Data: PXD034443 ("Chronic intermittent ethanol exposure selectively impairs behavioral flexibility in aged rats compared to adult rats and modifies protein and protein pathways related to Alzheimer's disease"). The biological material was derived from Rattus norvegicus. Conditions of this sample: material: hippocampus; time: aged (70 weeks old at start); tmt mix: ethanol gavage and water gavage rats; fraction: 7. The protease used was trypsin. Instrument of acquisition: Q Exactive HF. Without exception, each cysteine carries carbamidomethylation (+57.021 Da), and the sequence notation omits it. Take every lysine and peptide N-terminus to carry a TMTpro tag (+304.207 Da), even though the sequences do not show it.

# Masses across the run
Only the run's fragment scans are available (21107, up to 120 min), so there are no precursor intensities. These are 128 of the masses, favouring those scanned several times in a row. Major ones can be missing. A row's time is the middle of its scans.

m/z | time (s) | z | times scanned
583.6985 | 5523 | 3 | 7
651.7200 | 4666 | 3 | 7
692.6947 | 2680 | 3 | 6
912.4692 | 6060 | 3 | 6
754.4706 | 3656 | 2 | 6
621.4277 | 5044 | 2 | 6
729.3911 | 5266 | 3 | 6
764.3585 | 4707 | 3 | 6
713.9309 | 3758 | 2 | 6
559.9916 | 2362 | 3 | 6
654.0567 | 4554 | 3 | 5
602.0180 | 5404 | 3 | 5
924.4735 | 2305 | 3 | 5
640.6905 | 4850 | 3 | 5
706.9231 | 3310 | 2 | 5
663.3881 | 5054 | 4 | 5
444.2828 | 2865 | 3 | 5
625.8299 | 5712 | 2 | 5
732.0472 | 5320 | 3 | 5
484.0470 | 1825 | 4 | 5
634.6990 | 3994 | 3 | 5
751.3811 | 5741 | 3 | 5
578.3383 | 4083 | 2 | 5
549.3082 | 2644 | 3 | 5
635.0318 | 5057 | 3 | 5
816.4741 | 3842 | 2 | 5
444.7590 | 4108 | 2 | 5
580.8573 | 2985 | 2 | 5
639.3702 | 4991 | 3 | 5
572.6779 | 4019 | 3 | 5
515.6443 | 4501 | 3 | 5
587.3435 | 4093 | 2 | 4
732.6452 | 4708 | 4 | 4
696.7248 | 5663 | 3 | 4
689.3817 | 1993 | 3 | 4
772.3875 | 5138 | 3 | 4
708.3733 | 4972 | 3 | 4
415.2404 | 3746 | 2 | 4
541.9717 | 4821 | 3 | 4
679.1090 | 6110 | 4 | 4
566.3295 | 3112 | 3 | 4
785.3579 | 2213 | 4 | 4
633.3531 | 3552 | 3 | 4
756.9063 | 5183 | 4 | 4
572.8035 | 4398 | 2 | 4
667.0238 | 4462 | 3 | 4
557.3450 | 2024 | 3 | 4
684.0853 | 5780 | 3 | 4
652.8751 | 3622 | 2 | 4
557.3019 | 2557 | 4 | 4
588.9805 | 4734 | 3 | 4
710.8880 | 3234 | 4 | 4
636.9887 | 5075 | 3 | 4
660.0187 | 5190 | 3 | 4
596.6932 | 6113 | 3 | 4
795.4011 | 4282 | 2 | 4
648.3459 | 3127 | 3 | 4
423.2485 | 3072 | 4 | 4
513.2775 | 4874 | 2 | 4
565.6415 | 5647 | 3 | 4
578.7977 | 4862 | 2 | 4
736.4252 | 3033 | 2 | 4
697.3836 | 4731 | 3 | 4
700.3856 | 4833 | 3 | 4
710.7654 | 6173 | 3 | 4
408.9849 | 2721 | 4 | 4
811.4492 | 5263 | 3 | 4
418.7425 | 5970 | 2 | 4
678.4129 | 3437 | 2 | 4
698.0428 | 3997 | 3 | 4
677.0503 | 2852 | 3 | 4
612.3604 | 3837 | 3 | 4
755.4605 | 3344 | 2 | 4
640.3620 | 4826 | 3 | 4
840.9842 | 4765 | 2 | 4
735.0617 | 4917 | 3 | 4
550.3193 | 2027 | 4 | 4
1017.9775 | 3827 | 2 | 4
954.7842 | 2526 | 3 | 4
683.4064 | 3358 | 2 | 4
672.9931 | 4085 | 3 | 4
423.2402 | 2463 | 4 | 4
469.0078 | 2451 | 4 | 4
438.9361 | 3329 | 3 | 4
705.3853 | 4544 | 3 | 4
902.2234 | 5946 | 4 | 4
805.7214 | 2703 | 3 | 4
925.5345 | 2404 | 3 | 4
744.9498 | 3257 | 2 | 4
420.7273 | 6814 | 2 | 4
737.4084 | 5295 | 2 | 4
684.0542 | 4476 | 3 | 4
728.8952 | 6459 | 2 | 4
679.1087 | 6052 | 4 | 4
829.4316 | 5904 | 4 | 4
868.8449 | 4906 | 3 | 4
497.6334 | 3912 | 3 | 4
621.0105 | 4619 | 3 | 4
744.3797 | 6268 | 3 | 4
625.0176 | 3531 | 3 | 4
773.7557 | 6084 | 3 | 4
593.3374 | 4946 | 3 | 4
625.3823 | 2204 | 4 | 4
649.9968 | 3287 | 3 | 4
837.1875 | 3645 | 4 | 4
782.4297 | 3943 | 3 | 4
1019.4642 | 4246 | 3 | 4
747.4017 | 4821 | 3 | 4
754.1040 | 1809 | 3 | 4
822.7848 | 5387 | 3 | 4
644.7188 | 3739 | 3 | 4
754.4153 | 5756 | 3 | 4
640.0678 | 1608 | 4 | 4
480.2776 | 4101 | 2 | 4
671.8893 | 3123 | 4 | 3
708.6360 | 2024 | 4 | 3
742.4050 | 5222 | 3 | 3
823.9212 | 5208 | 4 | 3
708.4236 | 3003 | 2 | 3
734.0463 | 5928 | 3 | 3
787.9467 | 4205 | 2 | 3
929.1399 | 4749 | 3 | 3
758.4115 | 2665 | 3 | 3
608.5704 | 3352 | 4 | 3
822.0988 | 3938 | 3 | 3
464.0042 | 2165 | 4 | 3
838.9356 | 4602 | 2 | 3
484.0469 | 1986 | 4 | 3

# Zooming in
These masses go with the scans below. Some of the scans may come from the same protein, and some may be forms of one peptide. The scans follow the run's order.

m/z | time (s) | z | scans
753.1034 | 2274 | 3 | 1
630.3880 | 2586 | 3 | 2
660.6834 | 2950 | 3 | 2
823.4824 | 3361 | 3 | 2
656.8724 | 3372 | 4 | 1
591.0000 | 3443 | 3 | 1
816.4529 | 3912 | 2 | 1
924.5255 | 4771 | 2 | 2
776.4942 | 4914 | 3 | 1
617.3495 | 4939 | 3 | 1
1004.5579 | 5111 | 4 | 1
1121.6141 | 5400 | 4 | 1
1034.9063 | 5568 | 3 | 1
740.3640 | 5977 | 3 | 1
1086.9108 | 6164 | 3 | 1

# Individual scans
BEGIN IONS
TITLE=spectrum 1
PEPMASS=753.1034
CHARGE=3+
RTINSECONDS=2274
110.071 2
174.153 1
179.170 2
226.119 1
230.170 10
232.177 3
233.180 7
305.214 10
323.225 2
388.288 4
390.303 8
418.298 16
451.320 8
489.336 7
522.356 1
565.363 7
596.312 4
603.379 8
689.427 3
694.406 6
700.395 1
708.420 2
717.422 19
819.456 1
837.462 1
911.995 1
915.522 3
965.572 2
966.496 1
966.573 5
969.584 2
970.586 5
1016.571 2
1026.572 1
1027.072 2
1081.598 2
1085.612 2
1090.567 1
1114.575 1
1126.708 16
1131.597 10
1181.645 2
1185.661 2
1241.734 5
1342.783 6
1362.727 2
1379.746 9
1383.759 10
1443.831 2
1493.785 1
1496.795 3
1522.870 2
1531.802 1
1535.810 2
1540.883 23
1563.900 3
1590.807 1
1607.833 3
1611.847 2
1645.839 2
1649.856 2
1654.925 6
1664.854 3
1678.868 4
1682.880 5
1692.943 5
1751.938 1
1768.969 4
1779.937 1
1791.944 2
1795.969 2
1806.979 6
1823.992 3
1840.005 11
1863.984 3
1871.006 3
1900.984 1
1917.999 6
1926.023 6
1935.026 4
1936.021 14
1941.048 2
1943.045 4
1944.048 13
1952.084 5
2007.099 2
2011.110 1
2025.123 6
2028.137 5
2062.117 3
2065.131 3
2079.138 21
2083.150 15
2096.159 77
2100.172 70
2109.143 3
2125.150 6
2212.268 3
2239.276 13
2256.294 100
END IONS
Identified fragments:
m/z 451.320: y1
m/z 565.363: y2
m/z 694.406: y3
m/z 1126.708: y4
m/z 1241.734: y5
m/z 1342.783: y6
m/z 1443.831: y7
m/z 1540.883: y8
m/z 1654.925: y9
m/z 1768.969: y10
m/z 1840.005: y11
m/z 418.298: b1
m/z 489.336: b2
m/z 603.379: b3
m/z 717.422: b4
m/z 915.522: b6
m/z 1016.571: b7
m/z 1131.597: b8
m/z 1563.900: b9
m/z 1692.943: b10
m/z 1806.979: b11
m/z 1522.870: y8-18
m/z 819.456: y9-17^2
m/z 1751.938: y10-17
m/z 911.995: y11-17^2
m/z 700.395: b4-17
m/z 1114.575: b8-17
m/z 390.303: a1
m/z 689.427: a4
m/z 305.214: intact tag
Hits:
  IANNPTTDKENK [very strong, 99%]

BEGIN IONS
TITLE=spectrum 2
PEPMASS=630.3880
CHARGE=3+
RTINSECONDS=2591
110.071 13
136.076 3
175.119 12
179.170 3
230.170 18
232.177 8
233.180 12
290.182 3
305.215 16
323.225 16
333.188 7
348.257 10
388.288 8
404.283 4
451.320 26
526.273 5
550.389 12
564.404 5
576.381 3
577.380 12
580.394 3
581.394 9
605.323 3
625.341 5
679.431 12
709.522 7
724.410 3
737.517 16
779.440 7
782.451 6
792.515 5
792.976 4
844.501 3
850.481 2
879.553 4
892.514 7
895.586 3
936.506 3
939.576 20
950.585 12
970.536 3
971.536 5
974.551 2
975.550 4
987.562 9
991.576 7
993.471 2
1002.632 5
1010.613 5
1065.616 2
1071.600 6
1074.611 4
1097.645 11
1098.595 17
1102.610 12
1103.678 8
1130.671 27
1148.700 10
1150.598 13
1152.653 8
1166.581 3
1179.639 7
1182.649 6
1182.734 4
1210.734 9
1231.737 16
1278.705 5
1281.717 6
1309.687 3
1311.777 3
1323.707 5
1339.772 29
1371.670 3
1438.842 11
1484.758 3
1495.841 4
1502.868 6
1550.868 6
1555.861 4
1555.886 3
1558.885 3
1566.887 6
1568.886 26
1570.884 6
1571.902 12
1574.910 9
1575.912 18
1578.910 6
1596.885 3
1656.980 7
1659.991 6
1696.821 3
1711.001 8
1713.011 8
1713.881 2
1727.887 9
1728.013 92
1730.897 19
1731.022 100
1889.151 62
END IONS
Identified fragments:
m/z 451.320: y1
m/z 550.389: y2
m/z 679.431: y3
m/z 792.515: y4
m/z 879.553: y5
m/z 950.585: y6
m/z 1065.616: y7
m/z 1152.653: y8
m/z 737.517: b1
m/z 939.576: b3
m/z 1010.613: b4
m/z 1097.645: b5
m/z 1210.734: b6
m/z 1339.772: b7
m/z 1438.842: b8
m/z 709.522: a1
m/z 1182.734: a6
m/z 1311.777: a7
m/z 1889.151: p
m/z 305.215: intact tag
Hits:
  KSDASLEVK [very strong, 99%]

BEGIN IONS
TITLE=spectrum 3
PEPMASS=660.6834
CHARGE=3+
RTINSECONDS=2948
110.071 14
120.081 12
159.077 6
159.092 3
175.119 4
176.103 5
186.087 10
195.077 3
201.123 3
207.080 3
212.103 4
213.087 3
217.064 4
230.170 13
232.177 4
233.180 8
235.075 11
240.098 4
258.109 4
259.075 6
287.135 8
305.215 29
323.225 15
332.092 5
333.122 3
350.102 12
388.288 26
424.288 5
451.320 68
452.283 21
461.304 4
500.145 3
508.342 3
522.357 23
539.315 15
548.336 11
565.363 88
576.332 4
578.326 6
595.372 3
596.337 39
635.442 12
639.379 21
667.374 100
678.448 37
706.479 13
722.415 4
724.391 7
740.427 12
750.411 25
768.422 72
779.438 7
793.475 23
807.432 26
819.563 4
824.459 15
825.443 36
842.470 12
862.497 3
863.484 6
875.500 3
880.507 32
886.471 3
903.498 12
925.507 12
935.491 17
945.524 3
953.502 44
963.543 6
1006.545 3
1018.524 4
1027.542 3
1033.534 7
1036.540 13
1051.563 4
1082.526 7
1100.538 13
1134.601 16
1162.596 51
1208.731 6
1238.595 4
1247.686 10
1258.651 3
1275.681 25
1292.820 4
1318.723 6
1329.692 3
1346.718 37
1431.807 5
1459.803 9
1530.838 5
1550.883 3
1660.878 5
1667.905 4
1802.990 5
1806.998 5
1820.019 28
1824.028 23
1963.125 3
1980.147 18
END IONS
Identified fragments:
m/z 451.320: y1
m/z 565.363: y2
m/z 678.448: y3
m/z 793.475: y4
m/z 880.507: y5
m/z 1027.542: y6
m/z 452.283: b1
m/z 539.315: b2
m/z 596.337: b3
m/z 667.374: b4
m/z 768.422: b5
m/z 825.443: b6
m/z 953.502: b7
m/z 1100.538: b8
m/z 548.336: y2-17
m/z 862.497: y5-18
m/z 863.484: y5-17
m/z 963.543: y6-64
m/z 578.326: b3-18
m/z 750.411: b5-18
m/z 807.432: b6-18
m/z 935.491: b7-18
m/z 1036.540: b8-64
m/z 1082.526: b8-18
m/z 1238.595: b10-64
m/z 424.288: a1
m/z 639.379: a4
m/z 740.427: a5
m/z 925.507: a7
m/z 159.077: int. TG
m/z 186.087: int. GQ
m/z 207.080: int. M[+15.9949]S-28
m/z 217.064: int. M[+15.9949]S-18
m/z 235.075: int. M[+15.9949]S
m/z 287.135: int. TGQ
m/z 332.092: int. M[+15.9949]SD-18
m/z 333.122: int. GQM[+15.9949]
m/z 350.102: int. M[+15.9949]SD
m/z 120.081: F immonium
m/z 305.215: intact tag
Hits:
  FSGATGQM[+15.9949]SDLNK [very strong, 99%]

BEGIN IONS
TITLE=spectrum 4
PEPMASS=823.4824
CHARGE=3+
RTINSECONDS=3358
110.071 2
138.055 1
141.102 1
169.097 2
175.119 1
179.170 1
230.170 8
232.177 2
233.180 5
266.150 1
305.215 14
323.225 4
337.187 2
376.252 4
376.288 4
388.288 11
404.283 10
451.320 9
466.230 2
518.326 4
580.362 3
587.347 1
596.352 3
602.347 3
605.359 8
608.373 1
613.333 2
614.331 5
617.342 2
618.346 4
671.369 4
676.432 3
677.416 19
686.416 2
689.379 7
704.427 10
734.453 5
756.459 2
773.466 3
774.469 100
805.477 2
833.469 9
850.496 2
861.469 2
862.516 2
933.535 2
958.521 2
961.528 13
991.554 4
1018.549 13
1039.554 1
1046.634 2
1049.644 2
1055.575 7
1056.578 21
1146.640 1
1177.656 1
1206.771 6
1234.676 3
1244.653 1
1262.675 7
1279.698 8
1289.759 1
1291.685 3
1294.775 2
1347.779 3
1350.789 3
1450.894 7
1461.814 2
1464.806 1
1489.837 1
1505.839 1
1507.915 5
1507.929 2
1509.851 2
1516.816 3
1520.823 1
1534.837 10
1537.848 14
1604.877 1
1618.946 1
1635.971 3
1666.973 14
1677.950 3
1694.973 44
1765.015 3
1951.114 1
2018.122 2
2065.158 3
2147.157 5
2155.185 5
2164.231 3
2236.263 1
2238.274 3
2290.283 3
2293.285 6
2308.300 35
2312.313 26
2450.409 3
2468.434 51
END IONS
Identified fragments:
m/z 451.320: y1
m/z 580.362: y2
m/z 677.416: y3
m/z 774.469: y4
m/z 1206.771: y5
m/z 1450.894: y7
m/z 1507.915: y8
m/z 1635.971: y9
m/z 1765.015: y10
m/z 1951.114: y12
m/z 2065.158: y13
m/z 404.283: b1
m/z 518.326: b2
m/z 605.359: b3
m/z 704.427: b4
m/z 833.469: b5
m/z 961.528: b6
m/z 1018.549: b7
m/z 1262.675: b9
m/z 1694.973: b10
m/z 2018.122: b13
m/z 756.459: y4-18
m/z 1618.946: y9-17
m/z 587.347: b3-18
m/z 686.416: b4-18
m/z 1244.653: b9-18
m/z 1677.950: b10-17
m/z 376.288: a1
m/z 676.432: a4
m/z 805.477: a5
m/z 933.535: a6
m/z 1234.676: a9
m/z 1666.973: a10
m/z 2468.434: p
m/z 734.453: int. GPFK
m/z 305.215: intact tag
Hits:
  VNSVEQGPFKPPEK [very strong, 99%]

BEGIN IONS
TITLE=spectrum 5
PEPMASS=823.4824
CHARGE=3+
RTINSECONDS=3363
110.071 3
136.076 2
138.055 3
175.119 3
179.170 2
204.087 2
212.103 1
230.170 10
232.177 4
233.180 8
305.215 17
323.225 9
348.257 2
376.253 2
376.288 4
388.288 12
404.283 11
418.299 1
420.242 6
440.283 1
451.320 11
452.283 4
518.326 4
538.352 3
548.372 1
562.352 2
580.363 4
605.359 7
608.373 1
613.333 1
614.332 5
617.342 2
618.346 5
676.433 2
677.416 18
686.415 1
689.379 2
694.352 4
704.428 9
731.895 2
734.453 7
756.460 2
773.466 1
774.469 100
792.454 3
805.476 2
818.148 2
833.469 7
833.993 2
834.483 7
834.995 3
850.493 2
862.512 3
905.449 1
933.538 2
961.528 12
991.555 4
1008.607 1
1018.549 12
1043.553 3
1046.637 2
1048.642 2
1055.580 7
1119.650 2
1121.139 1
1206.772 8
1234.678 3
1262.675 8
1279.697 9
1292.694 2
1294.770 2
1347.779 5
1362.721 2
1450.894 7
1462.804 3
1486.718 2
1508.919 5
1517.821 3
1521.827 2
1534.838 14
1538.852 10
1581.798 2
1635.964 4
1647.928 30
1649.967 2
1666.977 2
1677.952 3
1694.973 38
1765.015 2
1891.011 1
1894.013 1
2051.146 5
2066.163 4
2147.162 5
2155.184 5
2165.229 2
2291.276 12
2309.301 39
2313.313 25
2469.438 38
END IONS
Same precursor as scan 4 and at about the same time. Shared peaks include that scan's y1, y2, y3, y4, y5, y7, y9 and y10.
Identified fragments:
m/z 451.320: y1
m/z 580.363: y2
m/z 677.416: y3
m/z 774.469: y4
m/z 1206.772: y5
m/z 1450.894: y7
m/z 1635.964: y9
m/z 1765.015: y10
m/z 404.283: b1
m/z 518.326: b2
m/z 605.359: b3
m/z 704.428: b4
m/z 833.469: b5
m/z 961.528: b6
m/z 1018.549: b7
m/z 1262.675: b9
m/z 1694.973: b10
m/z 562.352: y2-18
m/z 756.460: y4-18
m/z 686.415: b4-18
m/z 1677.952: b10-17
m/z 376.288: a1
m/z 676.433: a4
m/z 805.476: a5
m/z 933.538: a6
m/z 1234.678: a9
m/z 1666.977: a10
m/z 734.453: int. GPFK
m/z 305.215: intact tag
Hits:
  VNSVEQGPFKPPEK [very strong, 99%]

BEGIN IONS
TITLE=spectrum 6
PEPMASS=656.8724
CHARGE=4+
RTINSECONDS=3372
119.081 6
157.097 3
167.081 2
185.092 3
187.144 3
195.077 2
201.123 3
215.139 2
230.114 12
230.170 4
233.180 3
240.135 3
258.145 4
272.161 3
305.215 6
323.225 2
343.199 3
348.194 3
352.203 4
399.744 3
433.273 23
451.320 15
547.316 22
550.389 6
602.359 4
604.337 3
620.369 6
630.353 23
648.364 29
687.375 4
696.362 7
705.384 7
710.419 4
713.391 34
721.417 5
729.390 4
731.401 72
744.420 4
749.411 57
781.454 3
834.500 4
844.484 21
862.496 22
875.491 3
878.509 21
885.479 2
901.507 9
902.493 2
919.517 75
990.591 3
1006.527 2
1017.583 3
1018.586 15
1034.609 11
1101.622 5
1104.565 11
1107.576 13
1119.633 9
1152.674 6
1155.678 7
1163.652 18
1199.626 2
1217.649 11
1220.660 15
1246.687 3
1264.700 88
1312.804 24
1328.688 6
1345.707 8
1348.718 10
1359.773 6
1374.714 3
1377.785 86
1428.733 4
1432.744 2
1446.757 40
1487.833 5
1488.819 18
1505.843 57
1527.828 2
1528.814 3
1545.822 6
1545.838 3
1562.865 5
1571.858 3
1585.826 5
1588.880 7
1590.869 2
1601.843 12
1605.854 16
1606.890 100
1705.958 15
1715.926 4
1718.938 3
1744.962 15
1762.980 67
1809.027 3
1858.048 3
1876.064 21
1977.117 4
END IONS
Identified fragments:
m/z 451.320: y1
m/z 550.389: y2
m/z 710.419: y3
m/z 781.454: y4
m/z 878.509: y5
m/z 1034.609: y6
m/z 1163.652: y7
m/z 1264.700: y8
m/z 1377.785: y9
m/z 1505.843: y10
m/z 1606.890: y11
m/z 1705.958: y12
m/z 1762.980: y13
m/z 1876.064: y14
m/z 1977.117: y15
m/z 731.401: y17^3
m/z 433.273: b1
m/z 547.316: b2
m/z 648.364: b3
m/z 749.411: b4
m/z 862.496: b5
m/z 919.517: b6
m/z 1018.586: b7
m/z 1119.633: b8
m/z 1590.869: b12
m/z 1017.583: y6-17
m/z 1246.687: y8-18
m/z 1359.773: y9-18
m/z 1487.833: y10-18
m/z 1488.819: y10-17
m/z 744.420: y10-18^2
m/z 1588.880: y11-18
m/z 1744.962: y13-18
m/z 1858.048: y14-18
m/z 630.353: b3-18
m/z 844.484: b5-18
m/z 901.507: b6-18
m/z 902.493: b6-17
m/z 1101.622: b8-18
m/z 620.369: a3
m/z 721.417: a4
m/z 834.500: a5
m/z 990.591: a7
m/z 1562.865: a12
m/z 875.491: p^3
m/z 157.097: int. GV
m/z 187.144: int. TL-28
m/z 201.123: int. VT
m/z 215.139: int. TL
m/z 230.114: int. TQ
m/z 240.135: int. GVT-18
m/z 258.145: int. GVT
m/z 272.161: int. TLG
m/z 343.199: int. TQL
m/z 305.215: intact tag
Hits:
  QNTTLGVTQLTERPACVK [very strong, 99%]

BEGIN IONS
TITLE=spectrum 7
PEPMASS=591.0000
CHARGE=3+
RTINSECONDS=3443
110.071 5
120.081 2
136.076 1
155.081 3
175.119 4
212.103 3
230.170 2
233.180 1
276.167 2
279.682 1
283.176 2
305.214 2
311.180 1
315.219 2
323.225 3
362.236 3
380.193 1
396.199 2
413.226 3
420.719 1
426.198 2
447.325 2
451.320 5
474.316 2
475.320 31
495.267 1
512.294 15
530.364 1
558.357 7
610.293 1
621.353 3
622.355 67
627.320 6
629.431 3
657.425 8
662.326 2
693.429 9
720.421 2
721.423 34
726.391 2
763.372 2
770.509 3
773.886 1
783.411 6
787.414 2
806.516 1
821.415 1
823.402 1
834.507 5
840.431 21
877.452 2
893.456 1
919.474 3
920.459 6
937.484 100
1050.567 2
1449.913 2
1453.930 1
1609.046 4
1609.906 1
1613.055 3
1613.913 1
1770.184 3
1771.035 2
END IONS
Identified fragments:
m/z 175.119: y1
m/z 276.167: y2
m/z 413.226: y3
m/z 512.294: y4
m/z 627.320: y5
m/z 726.391: y6
m/z 783.411: y7
m/z 840.431: y8
m/z 420.719: y8^2
m/z 937.484: y9
m/z 1050.567: y10
m/z 362.236: b1
m/z 475.320: b2
m/z 622.355: b3
m/z 721.423: b4
m/z 834.507: b5
m/z 396.199: y3-17
m/z 495.267: y4-17
m/z 610.293: y5-17
m/z 823.402: y8-17
m/z 919.474: y9-18
m/z 920.459: y9-17
m/z 558.357: b3-64
m/z 657.425: b4-64
m/z 770.509: b5-64
m/z 447.325: a2
m/z 693.429: a4
m/z 806.516: a5
m/z 155.081: int. PG
m/z 212.103: int. PGG
m/z 426.198: int. PGGVD
m/z 110.071: H immonium
m/z 305.214: intact tag
Hits:
  GLM[+15.9949]VLPGGVDVHTR [very strong, 99%]

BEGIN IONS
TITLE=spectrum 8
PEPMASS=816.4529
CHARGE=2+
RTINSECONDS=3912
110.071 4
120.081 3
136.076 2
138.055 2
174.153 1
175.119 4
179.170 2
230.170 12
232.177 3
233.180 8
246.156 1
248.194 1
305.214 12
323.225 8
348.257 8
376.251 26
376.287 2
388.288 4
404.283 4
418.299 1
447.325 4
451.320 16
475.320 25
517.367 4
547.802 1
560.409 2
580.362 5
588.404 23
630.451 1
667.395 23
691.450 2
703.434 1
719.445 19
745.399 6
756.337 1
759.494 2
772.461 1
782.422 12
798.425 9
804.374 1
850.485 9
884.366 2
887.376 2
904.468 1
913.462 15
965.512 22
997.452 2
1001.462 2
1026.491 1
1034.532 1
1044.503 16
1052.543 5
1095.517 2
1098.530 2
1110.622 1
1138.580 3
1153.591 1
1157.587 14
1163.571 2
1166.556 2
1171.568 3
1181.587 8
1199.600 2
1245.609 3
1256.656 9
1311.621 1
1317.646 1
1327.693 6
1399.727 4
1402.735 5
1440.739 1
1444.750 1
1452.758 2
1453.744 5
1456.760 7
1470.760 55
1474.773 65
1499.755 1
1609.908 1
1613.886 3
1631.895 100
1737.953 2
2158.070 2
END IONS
Identified fragments:
m/z 451.320: y1
m/z 580.362: y2
m/z 667.395: y3
m/z 782.422: y4
m/z 913.462: y5
m/z 1044.503: y6
m/z 1157.587: y7
m/z 1256.656: y8
m/z 376.251: b1
m/z 475.320: b2
m/z 588.404: b3
m/z 719.445: b4
m/z 850.485: b5
m/z 965.512: b6
m/z 1052.543: b7
m/z 1181.587: b8
m/z 1026.491: y6-18
m/z 1034.532: b7-18
m/z 1163.571: b8-18
m/z 348.257: a1
m/z 447.325: a2
m/z 560.409: a3
m/z 691.450: a4
m/z 1153.591: a8
m/z 1631.895: p
m/z 305.214: intact tag
Hits:
  AVLMMDSEK [very strong, 99%]

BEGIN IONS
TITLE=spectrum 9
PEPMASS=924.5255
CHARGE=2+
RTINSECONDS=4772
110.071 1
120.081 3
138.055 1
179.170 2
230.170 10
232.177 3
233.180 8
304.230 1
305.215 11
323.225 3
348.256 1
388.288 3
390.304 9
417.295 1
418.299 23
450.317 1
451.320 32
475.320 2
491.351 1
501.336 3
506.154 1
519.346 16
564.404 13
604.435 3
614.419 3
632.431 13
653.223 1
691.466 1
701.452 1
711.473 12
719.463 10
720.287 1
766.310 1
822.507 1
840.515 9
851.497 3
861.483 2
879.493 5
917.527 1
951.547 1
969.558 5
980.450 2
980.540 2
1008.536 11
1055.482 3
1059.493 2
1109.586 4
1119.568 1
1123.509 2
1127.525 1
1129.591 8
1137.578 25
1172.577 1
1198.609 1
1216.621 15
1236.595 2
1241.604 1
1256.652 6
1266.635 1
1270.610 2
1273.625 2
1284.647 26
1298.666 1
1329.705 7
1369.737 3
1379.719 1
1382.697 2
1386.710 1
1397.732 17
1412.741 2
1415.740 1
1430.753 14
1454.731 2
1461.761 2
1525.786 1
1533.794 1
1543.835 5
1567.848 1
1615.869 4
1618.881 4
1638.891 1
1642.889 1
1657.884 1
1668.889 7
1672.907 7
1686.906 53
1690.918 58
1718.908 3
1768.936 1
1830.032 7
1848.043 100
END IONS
Identified fragments:
m/z 451.320: y1
m/z 564.404: y2
m/z 711.473: y3
m/z 840.515: y4
m/z 969.558: y5
m/z 1129.591: y6
m/z 1216.621: y7
m/z 1329.705: y8
m/z 1430.753: y9
m/z 418.299: b1
m/z 519.346: b2
m/z 632.431: b3
m/z 719.463: b4
m/z 879.493: b5
m/z 1008.536: b6
m/z 1137.578: b7
m/z 1284.647: b8
m/z 1397.732: b9
m/z 822.507: y4-18
m/z 951.547: y5-18
m/z 1198.609: y7-18
m/z 1412.741: y9-18
m/z 501.336: b2-18
m/z 614.419: b3-18
m/z 701.452: b4-18
m/z 861.483: b5-18
m/z 1119.568: b7-18
m/z 1266.635: b8-18
m/z 1379.719: b9-18
m/z 390.304: a1
m/z 491.351: a2
m/z 604.435: a3
m/z 691.466: a4
m/z 851.497: a5
m/z 980.540: a6
m/z 1109.586: a7
m/z 1256.652: a8
m/z 1369.737: a9
m/z 1848.043: p
m/z 506.154: int. SCEE
m/z 120.081: F immonium
m/z 305.215: intact tag
Hits:
  LTLSCEEFIK [very strong, 99%]

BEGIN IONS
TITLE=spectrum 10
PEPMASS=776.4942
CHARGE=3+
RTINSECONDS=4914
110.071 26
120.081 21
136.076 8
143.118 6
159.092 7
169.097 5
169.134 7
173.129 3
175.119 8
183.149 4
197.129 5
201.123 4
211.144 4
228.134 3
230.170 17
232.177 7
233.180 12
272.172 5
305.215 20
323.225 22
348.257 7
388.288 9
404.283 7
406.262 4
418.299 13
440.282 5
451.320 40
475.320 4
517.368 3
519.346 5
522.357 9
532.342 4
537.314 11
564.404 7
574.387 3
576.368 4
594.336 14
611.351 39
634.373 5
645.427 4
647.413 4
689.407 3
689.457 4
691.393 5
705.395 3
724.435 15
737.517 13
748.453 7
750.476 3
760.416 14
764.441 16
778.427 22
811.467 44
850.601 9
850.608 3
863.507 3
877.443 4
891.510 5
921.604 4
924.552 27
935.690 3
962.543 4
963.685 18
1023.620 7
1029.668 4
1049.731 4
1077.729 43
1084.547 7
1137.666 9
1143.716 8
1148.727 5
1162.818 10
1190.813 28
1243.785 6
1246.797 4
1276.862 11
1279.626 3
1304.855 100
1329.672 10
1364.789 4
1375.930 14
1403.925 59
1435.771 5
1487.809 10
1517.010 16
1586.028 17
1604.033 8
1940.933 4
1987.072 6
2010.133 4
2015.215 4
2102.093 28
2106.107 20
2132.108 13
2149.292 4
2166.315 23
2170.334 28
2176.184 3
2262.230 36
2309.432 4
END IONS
Identified fragments:
m/z 451.320: y1
m/z 611.351: y2
m/z 724.435: y3
m/z 811.467: y4
m/z 924.552: y5
m/z 1023.620: y6
m/z 1137.666: y7
m/z 1364.789: y9
m/z 737.517: b1
m/z 850.601: b2
m/z 963.685: b3
m/z 1077.729: b4
m/z 1190.813: b5
m/z 1304.855: b6
m/z 1403.925: b7
m/z 1517.010: b8
m/z 1604.033: b9
m/z 1586.028: b9-18
m/z 935.690: a3
m/z 1049.731: a4
m/z 1162.818: a5
m/z 1276.862: a6
m/z 1375.930: a7
m/z 173.129: int. LS-28
m/z 201.123: int. LS
m/z 228.134: int. IN
m/z 305.215: intact tag
Hits:
  KLININVLSICK [very strong, 99%]

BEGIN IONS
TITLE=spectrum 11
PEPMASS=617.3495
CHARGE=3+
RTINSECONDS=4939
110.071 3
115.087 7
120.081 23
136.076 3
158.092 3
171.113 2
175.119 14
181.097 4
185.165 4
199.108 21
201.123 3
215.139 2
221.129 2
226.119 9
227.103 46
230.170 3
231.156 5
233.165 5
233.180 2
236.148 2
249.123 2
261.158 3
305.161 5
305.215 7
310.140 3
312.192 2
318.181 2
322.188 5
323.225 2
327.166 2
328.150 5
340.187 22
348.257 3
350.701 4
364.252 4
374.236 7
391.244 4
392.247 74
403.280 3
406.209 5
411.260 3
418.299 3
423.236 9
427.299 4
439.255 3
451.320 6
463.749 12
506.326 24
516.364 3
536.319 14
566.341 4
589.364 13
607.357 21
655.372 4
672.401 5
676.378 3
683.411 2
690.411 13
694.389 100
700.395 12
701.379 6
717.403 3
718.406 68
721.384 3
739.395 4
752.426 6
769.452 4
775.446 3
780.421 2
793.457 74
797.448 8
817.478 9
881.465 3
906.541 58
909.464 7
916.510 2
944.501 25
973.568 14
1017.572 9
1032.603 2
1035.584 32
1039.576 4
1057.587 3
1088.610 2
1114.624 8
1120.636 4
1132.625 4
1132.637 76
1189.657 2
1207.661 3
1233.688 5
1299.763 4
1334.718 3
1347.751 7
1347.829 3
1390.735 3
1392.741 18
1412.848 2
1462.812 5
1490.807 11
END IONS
Identified fragments:
m/z 175.119: y1
m/z 322.188: y2
m/z 423.236: y3
m/z 536.319: y4
m/z 607.357: y5
m/z 694.389: y6
m/z 793.457: y7
m/z 906.541: y8
m/z 1035.584: y9
m/z 1132.637: y10
m/z 1233.688: y11
m/z 392.247: b1
m/z 718.406: b4
m/z 944.501: b6
m/z 1057.587: b7
m/z 158.092: y1-17
m/z 305.161: y2-17
m/z 406.209: y3-17
m/z 676.378: y6-18
m/z 775.446: y7-18
m/z 1017.572: y9-18
m/z 1114.624: y10-18
m/z 721.384: y13-17^2
m/z 700.395: b4-18
m/z 701.379: b4-17
m/z 797.448: b5-18
m/z 1039.576: b7-18
m/z 364.252: a1
m/z 589.364: a3
m/z 690.411: a4
m/z 916.510: a6
m/z 171.113: int. TP-28
m/z 181.097: int. TP-18
m/z 199.108: int. TP
m/z 215.139: int. LT
m/z 221.129: int. TF-28
m/z 226.119: int. PQ
m/z 227.103: int. PE
m/z 249.123: int. TF
m/z 310.140: int. TPE-18
m/z 327.166: int. PQT
m/z 328.150: int. TPE
m/z 340.187: int. PEL
m/z 439.255: int. PELV
m/z 120.081: F immonium
m/z 305.215: intact tag
Hits:
  SPQTPELVSALTFR [very strong, 99%]

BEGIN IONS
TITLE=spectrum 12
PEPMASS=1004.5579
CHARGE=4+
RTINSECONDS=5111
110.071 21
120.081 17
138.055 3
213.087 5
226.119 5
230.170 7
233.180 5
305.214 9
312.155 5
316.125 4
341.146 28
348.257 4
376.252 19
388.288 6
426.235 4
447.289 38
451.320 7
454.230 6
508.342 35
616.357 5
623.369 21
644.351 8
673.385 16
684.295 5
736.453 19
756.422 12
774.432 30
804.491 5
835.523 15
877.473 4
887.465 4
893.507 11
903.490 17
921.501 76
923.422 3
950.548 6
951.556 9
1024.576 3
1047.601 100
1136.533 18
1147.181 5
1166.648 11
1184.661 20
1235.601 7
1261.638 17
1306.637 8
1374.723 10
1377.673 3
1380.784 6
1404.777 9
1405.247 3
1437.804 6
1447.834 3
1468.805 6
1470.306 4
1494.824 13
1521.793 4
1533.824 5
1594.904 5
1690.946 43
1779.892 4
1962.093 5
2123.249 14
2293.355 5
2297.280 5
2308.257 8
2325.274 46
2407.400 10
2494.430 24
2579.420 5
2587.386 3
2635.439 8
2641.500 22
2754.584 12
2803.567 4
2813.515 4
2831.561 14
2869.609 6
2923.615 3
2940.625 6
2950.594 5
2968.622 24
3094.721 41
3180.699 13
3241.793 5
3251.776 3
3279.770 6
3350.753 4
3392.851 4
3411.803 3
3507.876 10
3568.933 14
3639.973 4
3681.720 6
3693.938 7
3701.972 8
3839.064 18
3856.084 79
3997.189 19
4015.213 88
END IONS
Identified fragments:
m/z 451.320: y1
m/z 508.342: y2
m/z 623.369: y3
m/z 736.453: y4
m/z 835.523: y5
m/z 950.548: y6
m/z 1047.601: y7
m/z 1184.661: y8
m/z 1380.784: y10
m/z 1437.804: y11
m/z 1494.824: y12
m/z 1690.946: y14
m/z 2123.249: y15
m/z 2293.355: y17
m/z 1147.181: y17^2
m/z 2407.400: y18
m/z 2494.430: y19
m/z 2641.500: y20
m/z 2754.584: y21
m/z 2869.609: y22
m/z 3094.721: y24
m/z 3241.793: y25
m/z 3568.933: y28
m/z 3639.973: y29
m/z 376.252: b1
m/z 447.289: b2
m/z 673.385: b4
m/z 774.432: b5
m/z 921.501: b6
m/z 1261.638: b9
m/z 1374.723: b10
m/z 1521.793: b11
m/z 1779.892: b14
m/z 2325.274: b16
m/z 2635.439: b20
m/z 2831.561: b22
m/z 2968.622: b23
m/z 3180.699: b25
m/z 3279.770: b26
m/z 3392.851: b27
m/z 3507.876: b28
m/z 1166.648: y8-18
m/z 756.422: b5-18
m/z 903.490: b6-18
m/z 2308.257: b16-17
m/z 2950.594: b23-18
m/z 348.257: a1
m/z 893.507: a6
m/z 2297.280: a16
m/z 2803.567: a22
m/z 2940.625: a23
m/z 3251.776: a26
m/z 4015.213: p
m/z 213.087: int. PD
m/z 226.119: int. PQ
m/z 312.155: int. PDV
m/z 341.146: int. PQD
m/z 454.230: int. PQDI
m/z 110.071: H immonium
m/z 120.081: F immonium
m/z 305.214: intact tag
Hits:
  AAPETFPQDIFSNGLKPVGGPVHPDVLDGK [very strong, 99%]

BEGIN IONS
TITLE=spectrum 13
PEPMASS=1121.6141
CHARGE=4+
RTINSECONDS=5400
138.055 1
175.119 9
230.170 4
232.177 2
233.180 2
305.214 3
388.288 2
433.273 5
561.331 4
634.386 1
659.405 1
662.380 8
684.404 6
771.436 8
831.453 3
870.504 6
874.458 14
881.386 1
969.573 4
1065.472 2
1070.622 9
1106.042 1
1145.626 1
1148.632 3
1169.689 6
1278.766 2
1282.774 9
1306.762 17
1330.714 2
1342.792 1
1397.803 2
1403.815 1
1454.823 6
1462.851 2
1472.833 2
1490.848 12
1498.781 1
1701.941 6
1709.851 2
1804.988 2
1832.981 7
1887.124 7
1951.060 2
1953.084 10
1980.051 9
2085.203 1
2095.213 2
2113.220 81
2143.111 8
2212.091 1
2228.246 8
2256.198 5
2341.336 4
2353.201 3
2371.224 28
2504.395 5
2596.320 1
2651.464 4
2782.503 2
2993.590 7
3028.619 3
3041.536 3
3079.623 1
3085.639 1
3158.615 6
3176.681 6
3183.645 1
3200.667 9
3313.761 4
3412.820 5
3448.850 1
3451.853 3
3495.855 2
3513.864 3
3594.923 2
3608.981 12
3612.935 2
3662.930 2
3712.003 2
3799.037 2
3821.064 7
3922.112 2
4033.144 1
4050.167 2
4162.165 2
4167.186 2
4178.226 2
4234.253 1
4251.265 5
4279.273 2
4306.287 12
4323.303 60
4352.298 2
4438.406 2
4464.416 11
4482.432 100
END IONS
Identified fragments:
m/z 175.119: y1
m/z 684.404: y6
m/z 771.436: y7
m/z 870.504: y8
m/z 969.573: y9
m/z 1070.622: y10
m/z 1169.689: y11
m/z 1282.774: y12
m/z 1397.803: y13
m/z 1454.823: y14
m/z 1887.124: y15
m/z 2113.220: y17
m/z 2228.246: y18
m/z 2341.336: y19
m/z 2504.395: y20
m/z 2651.464: y21
m/z 2782.503: y22
m/z 2993.590: y24
m/z 433.273: b1
m/z 561.331: b2
m/z 662.380: b3
m/z 874.458: b5
m/z 1306.762: b6
m/z 1403.815: b7
m/z 1490.848: b8
m/z 1701.941: b10
m/z 1832.981: b11
m/z 1980.051: b12
m/z 2143.111: b13
m/z 2256.198: b14
m/z 2371.224: b15
m/z 2095.213: y17-18
m/z 4033.144: y31-18
m/z 1472.833: b8-18
m/z 2353.201: b15-18
m/z 3183.645: b20-18
m/z 634.386: a3
m/z 1278.766: a6
m/z 1462.851: a8
m/z 1804.988: a11
m/z 659.405: int. PEK
m/z 831.453: int. PEKGD
m/z 305.214: intact tag
Hits:
  QQTPDKPSPNMFYIDPEKGDIVTVVSPALLDR [very strong, 99%]

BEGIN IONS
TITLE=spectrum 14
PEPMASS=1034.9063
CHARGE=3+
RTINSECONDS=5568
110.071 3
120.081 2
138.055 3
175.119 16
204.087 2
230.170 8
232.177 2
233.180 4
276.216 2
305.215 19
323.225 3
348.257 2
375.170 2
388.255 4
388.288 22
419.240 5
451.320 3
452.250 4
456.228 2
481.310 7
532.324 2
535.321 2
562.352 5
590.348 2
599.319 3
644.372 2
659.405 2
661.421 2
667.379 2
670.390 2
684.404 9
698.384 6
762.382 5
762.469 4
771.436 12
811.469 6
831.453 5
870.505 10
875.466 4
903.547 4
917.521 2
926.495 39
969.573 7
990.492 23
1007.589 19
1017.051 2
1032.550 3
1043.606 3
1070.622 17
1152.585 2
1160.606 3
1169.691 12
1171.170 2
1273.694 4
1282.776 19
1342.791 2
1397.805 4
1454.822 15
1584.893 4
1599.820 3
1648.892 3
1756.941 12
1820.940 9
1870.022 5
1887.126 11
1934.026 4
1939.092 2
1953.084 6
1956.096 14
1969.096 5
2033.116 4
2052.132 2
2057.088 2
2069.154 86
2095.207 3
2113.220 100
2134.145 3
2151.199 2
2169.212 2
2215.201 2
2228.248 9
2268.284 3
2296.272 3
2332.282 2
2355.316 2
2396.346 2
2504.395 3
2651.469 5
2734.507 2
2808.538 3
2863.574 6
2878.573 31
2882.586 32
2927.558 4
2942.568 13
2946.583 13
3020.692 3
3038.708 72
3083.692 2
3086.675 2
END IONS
Relative to scan 13, the neutral mass is about 1380.73 Da lighter. The peaks in common include scan 13's y12, y13, y14, y15, y17, y18, y20 and y21. Shifted by that mass: scan 13's b11 to 452.250 (b1 here), b12 to 599.319 (b2 here), b13 to 762.382 (b3 here), b14 to 875.466 (b4 here), b15 to 990.492 (b5 here).
Identified fragments:
m/z 175.119: y1
m/z 684.404: y6
m/z 771.436: y7
m/z 870.505: y8
m/z 969.573: y9
m/z 1070.622: y10
m/z 1169.691: y11
m/z 1282.776: y12
m/z 1397.805: y13
m/z 1454.822: y14
m/z 1887.126: y15
m/z 2113.220: y17
m/z 2228.248: y18
m/z 1171.170: y19^2
m/z 2504.395: y20
m/z 2651.469: y21
m/z 452.250: b1
m/z 599.319: b2
m/z 762.382: b3
m/z 875.466: b4
m/z 990.492: b5
m/z 1648.892: b8
m/z 1820.940: b10
m/z 1934.026: b11
m/z 1017.051: b12^2
m/z 2134.145: b13
m/z 2332.282: b15
m/z 667.379: y6-17
m/z 2095.207: y17-18
m/z 535.321: b2-64
m/z 698.384: b3-64
m/z 811.469: b4-64
m/z 926.495: b5-64
m/z 1152.585: b7-64
m/z 1584.893: b8-64
m/z 1756.941: b10-64
m/z 1870.022: b11-64
m/z 1969.096: b12-64
m/z 2169.212: b14-64
m/z 2215.201: b14-18
m/z 2268.284: b15-64
m/z 2355.316: b16-64
m/z 659.405: int. PEK
m/z 831.453: int. PEKGD
m/z 120.081: F immonium
m/z 305.215: intact tag
Hits:
  M[+15.9949]FYIDPEKGDIVTVVSPALLDR [very strong, 99%]

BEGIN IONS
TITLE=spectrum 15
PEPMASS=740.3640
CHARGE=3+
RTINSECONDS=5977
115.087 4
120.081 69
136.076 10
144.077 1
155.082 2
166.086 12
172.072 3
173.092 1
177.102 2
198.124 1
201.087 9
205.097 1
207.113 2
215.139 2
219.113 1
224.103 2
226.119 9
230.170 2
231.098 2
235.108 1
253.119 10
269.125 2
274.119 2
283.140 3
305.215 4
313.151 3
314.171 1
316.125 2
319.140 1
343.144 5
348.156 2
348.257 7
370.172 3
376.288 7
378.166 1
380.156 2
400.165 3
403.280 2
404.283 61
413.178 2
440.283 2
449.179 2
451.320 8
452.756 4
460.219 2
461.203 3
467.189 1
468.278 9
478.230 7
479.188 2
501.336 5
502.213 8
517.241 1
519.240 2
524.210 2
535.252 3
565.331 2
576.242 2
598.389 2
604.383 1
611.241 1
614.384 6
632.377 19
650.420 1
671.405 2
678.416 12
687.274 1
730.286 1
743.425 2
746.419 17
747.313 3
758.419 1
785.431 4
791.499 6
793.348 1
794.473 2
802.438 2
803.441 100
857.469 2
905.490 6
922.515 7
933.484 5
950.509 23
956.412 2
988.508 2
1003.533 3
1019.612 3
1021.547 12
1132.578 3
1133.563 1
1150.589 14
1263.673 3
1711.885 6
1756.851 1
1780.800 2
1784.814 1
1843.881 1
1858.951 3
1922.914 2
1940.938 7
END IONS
Identified fragments:
m/z 166.086: y1
m/z 253.119: y2
m/z 478.230: y4
m/z 535.252: y5
m/z 793.348: y8
m/z 956.412: y9
m/z 404.283: b1
m/z 501.336: b2
m/z 632.377: b3
m/z 746.419: b4
m/z 803.441: b5
m/z 950.509: b6
m/z 1021.547: b7
m/z 1150.589: b8
m/z 1263.673: b9
m/z 235.108: y2-18
m/z 460.219: y4-18
m/z 461.203: y4-17
m/z 517.241: y5-18
m/z 785.431: b5-18
m/z 933.484: b6-17
m/z 1003.533: b7-18
m/z 1132.578: b8-18
m/z 1133.563: b8-17
m/z 376.288: a1
m/z 604.383: a3
m/z 922.515: a6
m/z 144.077: int. NG-28
m/z 155.082: int. GP
m/z 172.072: int. NG
m/z 173.092: int. AE-28
m/z 177.102: int. GF-28
m/z 198.124: int. PQ-28
m/z 201.087: int. AE
m/z 205.097: int. GF
m/z 219.113: int. FA
m/z 226.119: int. PQ
m/z 269.125: int. NGP
m/z 283.140: int. GPQ
m/z 313.151: int. PQS
m/z 314.171: int. AEL
m/z 316.125: int. GSNG
m/z 319.140: int. NGF
m/z 343.144: int. PMN
m/z 348.156: int. FAE
m/z 370.172: int. GPQS
m/z 400.165: int. PMNG
m/z 120.081: F immonium
m/z 136.076: Y immonium
m/z 305.215: intact tag
Hits:
  VPMNGFAELYGSNGPQSF [very strong, 99%]

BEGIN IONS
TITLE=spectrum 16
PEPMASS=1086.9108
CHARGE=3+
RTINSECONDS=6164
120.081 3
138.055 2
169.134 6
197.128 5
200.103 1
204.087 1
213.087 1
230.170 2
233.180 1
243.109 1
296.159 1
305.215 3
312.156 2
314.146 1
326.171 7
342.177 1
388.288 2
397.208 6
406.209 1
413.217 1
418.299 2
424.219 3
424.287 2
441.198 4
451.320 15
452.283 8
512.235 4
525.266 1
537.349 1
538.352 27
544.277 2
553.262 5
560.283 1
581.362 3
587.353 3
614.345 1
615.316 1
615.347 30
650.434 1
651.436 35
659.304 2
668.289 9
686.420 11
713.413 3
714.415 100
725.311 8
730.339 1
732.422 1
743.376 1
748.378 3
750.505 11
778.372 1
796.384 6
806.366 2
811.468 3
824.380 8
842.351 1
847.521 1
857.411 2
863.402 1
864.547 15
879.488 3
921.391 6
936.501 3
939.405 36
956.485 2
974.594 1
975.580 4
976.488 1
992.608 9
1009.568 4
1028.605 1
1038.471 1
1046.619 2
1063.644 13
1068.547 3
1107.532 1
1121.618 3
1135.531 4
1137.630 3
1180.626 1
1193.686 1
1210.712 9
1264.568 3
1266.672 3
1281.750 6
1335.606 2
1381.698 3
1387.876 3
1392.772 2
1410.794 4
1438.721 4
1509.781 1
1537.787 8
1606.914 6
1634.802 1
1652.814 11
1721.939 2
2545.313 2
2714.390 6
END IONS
Identified fragments:
m/z 451.320: y1
m/z 538.352: y2
m/z 651.436: y3
m/z 750.505: y4
m/z 864.547: y5
m/z 992.608: y6
m/z 1063.644: y7
m/z 1210.712: y8
m/z 1281.750: y9
m/z 1410.794: y10
m/z 1606.914: y12
m/z 1721.939: y13
m/z 2545.313: y21
m/z 452.283: b1
m/z 615.347: b2
m/z 714.415: b3
m/z 811.468: b4
m/z 1009.568: b6
m/z 1137.630: b7
m/z 1266.672: b8
m/z 1381.698: b9
m/z 1438.721: b10
m/z 1537.787: b11
m/z 1652.814: b12
m/z 847.521: y5-17
m/z 974.594: y6-18
m/z 975.580: y6-17
m/z 1046.619: y7-17
m/z 1193.686: y8-17
m/z 1392.772: y10-18
m/z 1634.802: b12-18
m/z 424.287: a1
m/z 587.353: a2
m/z 686.420: a3
m/z 169.134: int. VP-28
m/z 197.128: int. VP
m/z 200.103: int. AQ
m/z 213.087: int. DP
m/z 243.109: int. QN
m/z 296.159: int. PPT
m/z 312.156: int. VDP
m/z 314.146: int. AQN
m/z 326.171: int. PVE
m/z 342.177: int. QNV
m/z 397.208: int. PVEA
m/z 413.217: int. AQNV
m/z 424.219: int. PPTQ
m/z 441.198: int. DPVE
m/z 544.277: int. PVEAF
m/z 553.262: int. PPTQE
m/z 615.316: int. PVEAFA
m/z 668.289: int. PPTQED
m/z 120.081: F immonium
m/z 305.215: intact tag
Hits:
  FYVPPTQEDGVDPVEAFAQNVLSK [very strong, 99%]

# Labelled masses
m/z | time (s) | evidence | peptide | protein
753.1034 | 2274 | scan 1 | IANNPTTDKENK | Vav3
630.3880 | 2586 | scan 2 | KSDASLEVK | Map7d2
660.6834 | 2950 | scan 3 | FSGATGQM[+15.9949]SDLNK | Pi4ka
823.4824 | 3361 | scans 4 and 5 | VNSVEQGPFKPPEK | Vav3
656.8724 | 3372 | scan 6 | QNTTLGVTQLTERPACVK | Pi4ka
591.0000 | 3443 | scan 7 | GLM[+15.9949]VLPGGVDVHTR | Dpysl4
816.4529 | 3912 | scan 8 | AVLMMDSEK | Nedd4
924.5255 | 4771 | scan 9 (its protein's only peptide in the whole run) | LTLSCEEFIK | Ethe1 (rests on one peptide)
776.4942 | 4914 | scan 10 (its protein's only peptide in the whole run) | KLININVLSICK | Hsd17b12 (rests on one peptide)
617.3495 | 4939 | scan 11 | SPQTPELVSALTFR | Fam120c
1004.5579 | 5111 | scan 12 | AAPETFPQDIFSNGLKPVGGPVHPDVLDGK | Map7d2
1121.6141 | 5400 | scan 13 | QQTPDKPSPNMFYIDPEKGDIVTVVSPALLDR | Cdh13
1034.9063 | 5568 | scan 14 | M[+15.9949]FYIDPEKGDIVTVVSPALLDR | Cdh13
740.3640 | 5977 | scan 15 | VPMNGFAELYGSNGPQSF | Nedd4
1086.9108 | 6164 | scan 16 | FYVPPTQEDGVDPVEAFAQNVLSK | Ssrp1

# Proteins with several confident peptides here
- Scans 1, 4 and 5: 2 peptides of Vav guanine nucleotide exchange factor 3 (Vav3, F1LWB1). These scans cover residues 452-463 and 565-578 of its 875 residues.
- Scans 2 and 12: 2 peptides of MAP7 domain-containing protein 2 (Map7d2, D4A4L4). These scans cover residues 584-592 and 635-664 of its 763 residues.
- Scans 3 and 6: 2 peptides of Phosphatidylinositol 4-kinase alpha (Pi4ka, O08662). These scans cover residues 1110-1127 and 1153-1165 of its 2096 residues.
- Scans 8 and 15: 2 peptides of E3 ubiquitin-protein ligase NEDD4 (Nedd4, Q62940). These scans cover residues 798-806 and 820-837 of its 887 residues.
- Scans 13 and 14: 2 peptides of Cadherin-13 (Cdh13, F1M7X3). These scans cover residues 318-349 of its 744 residues.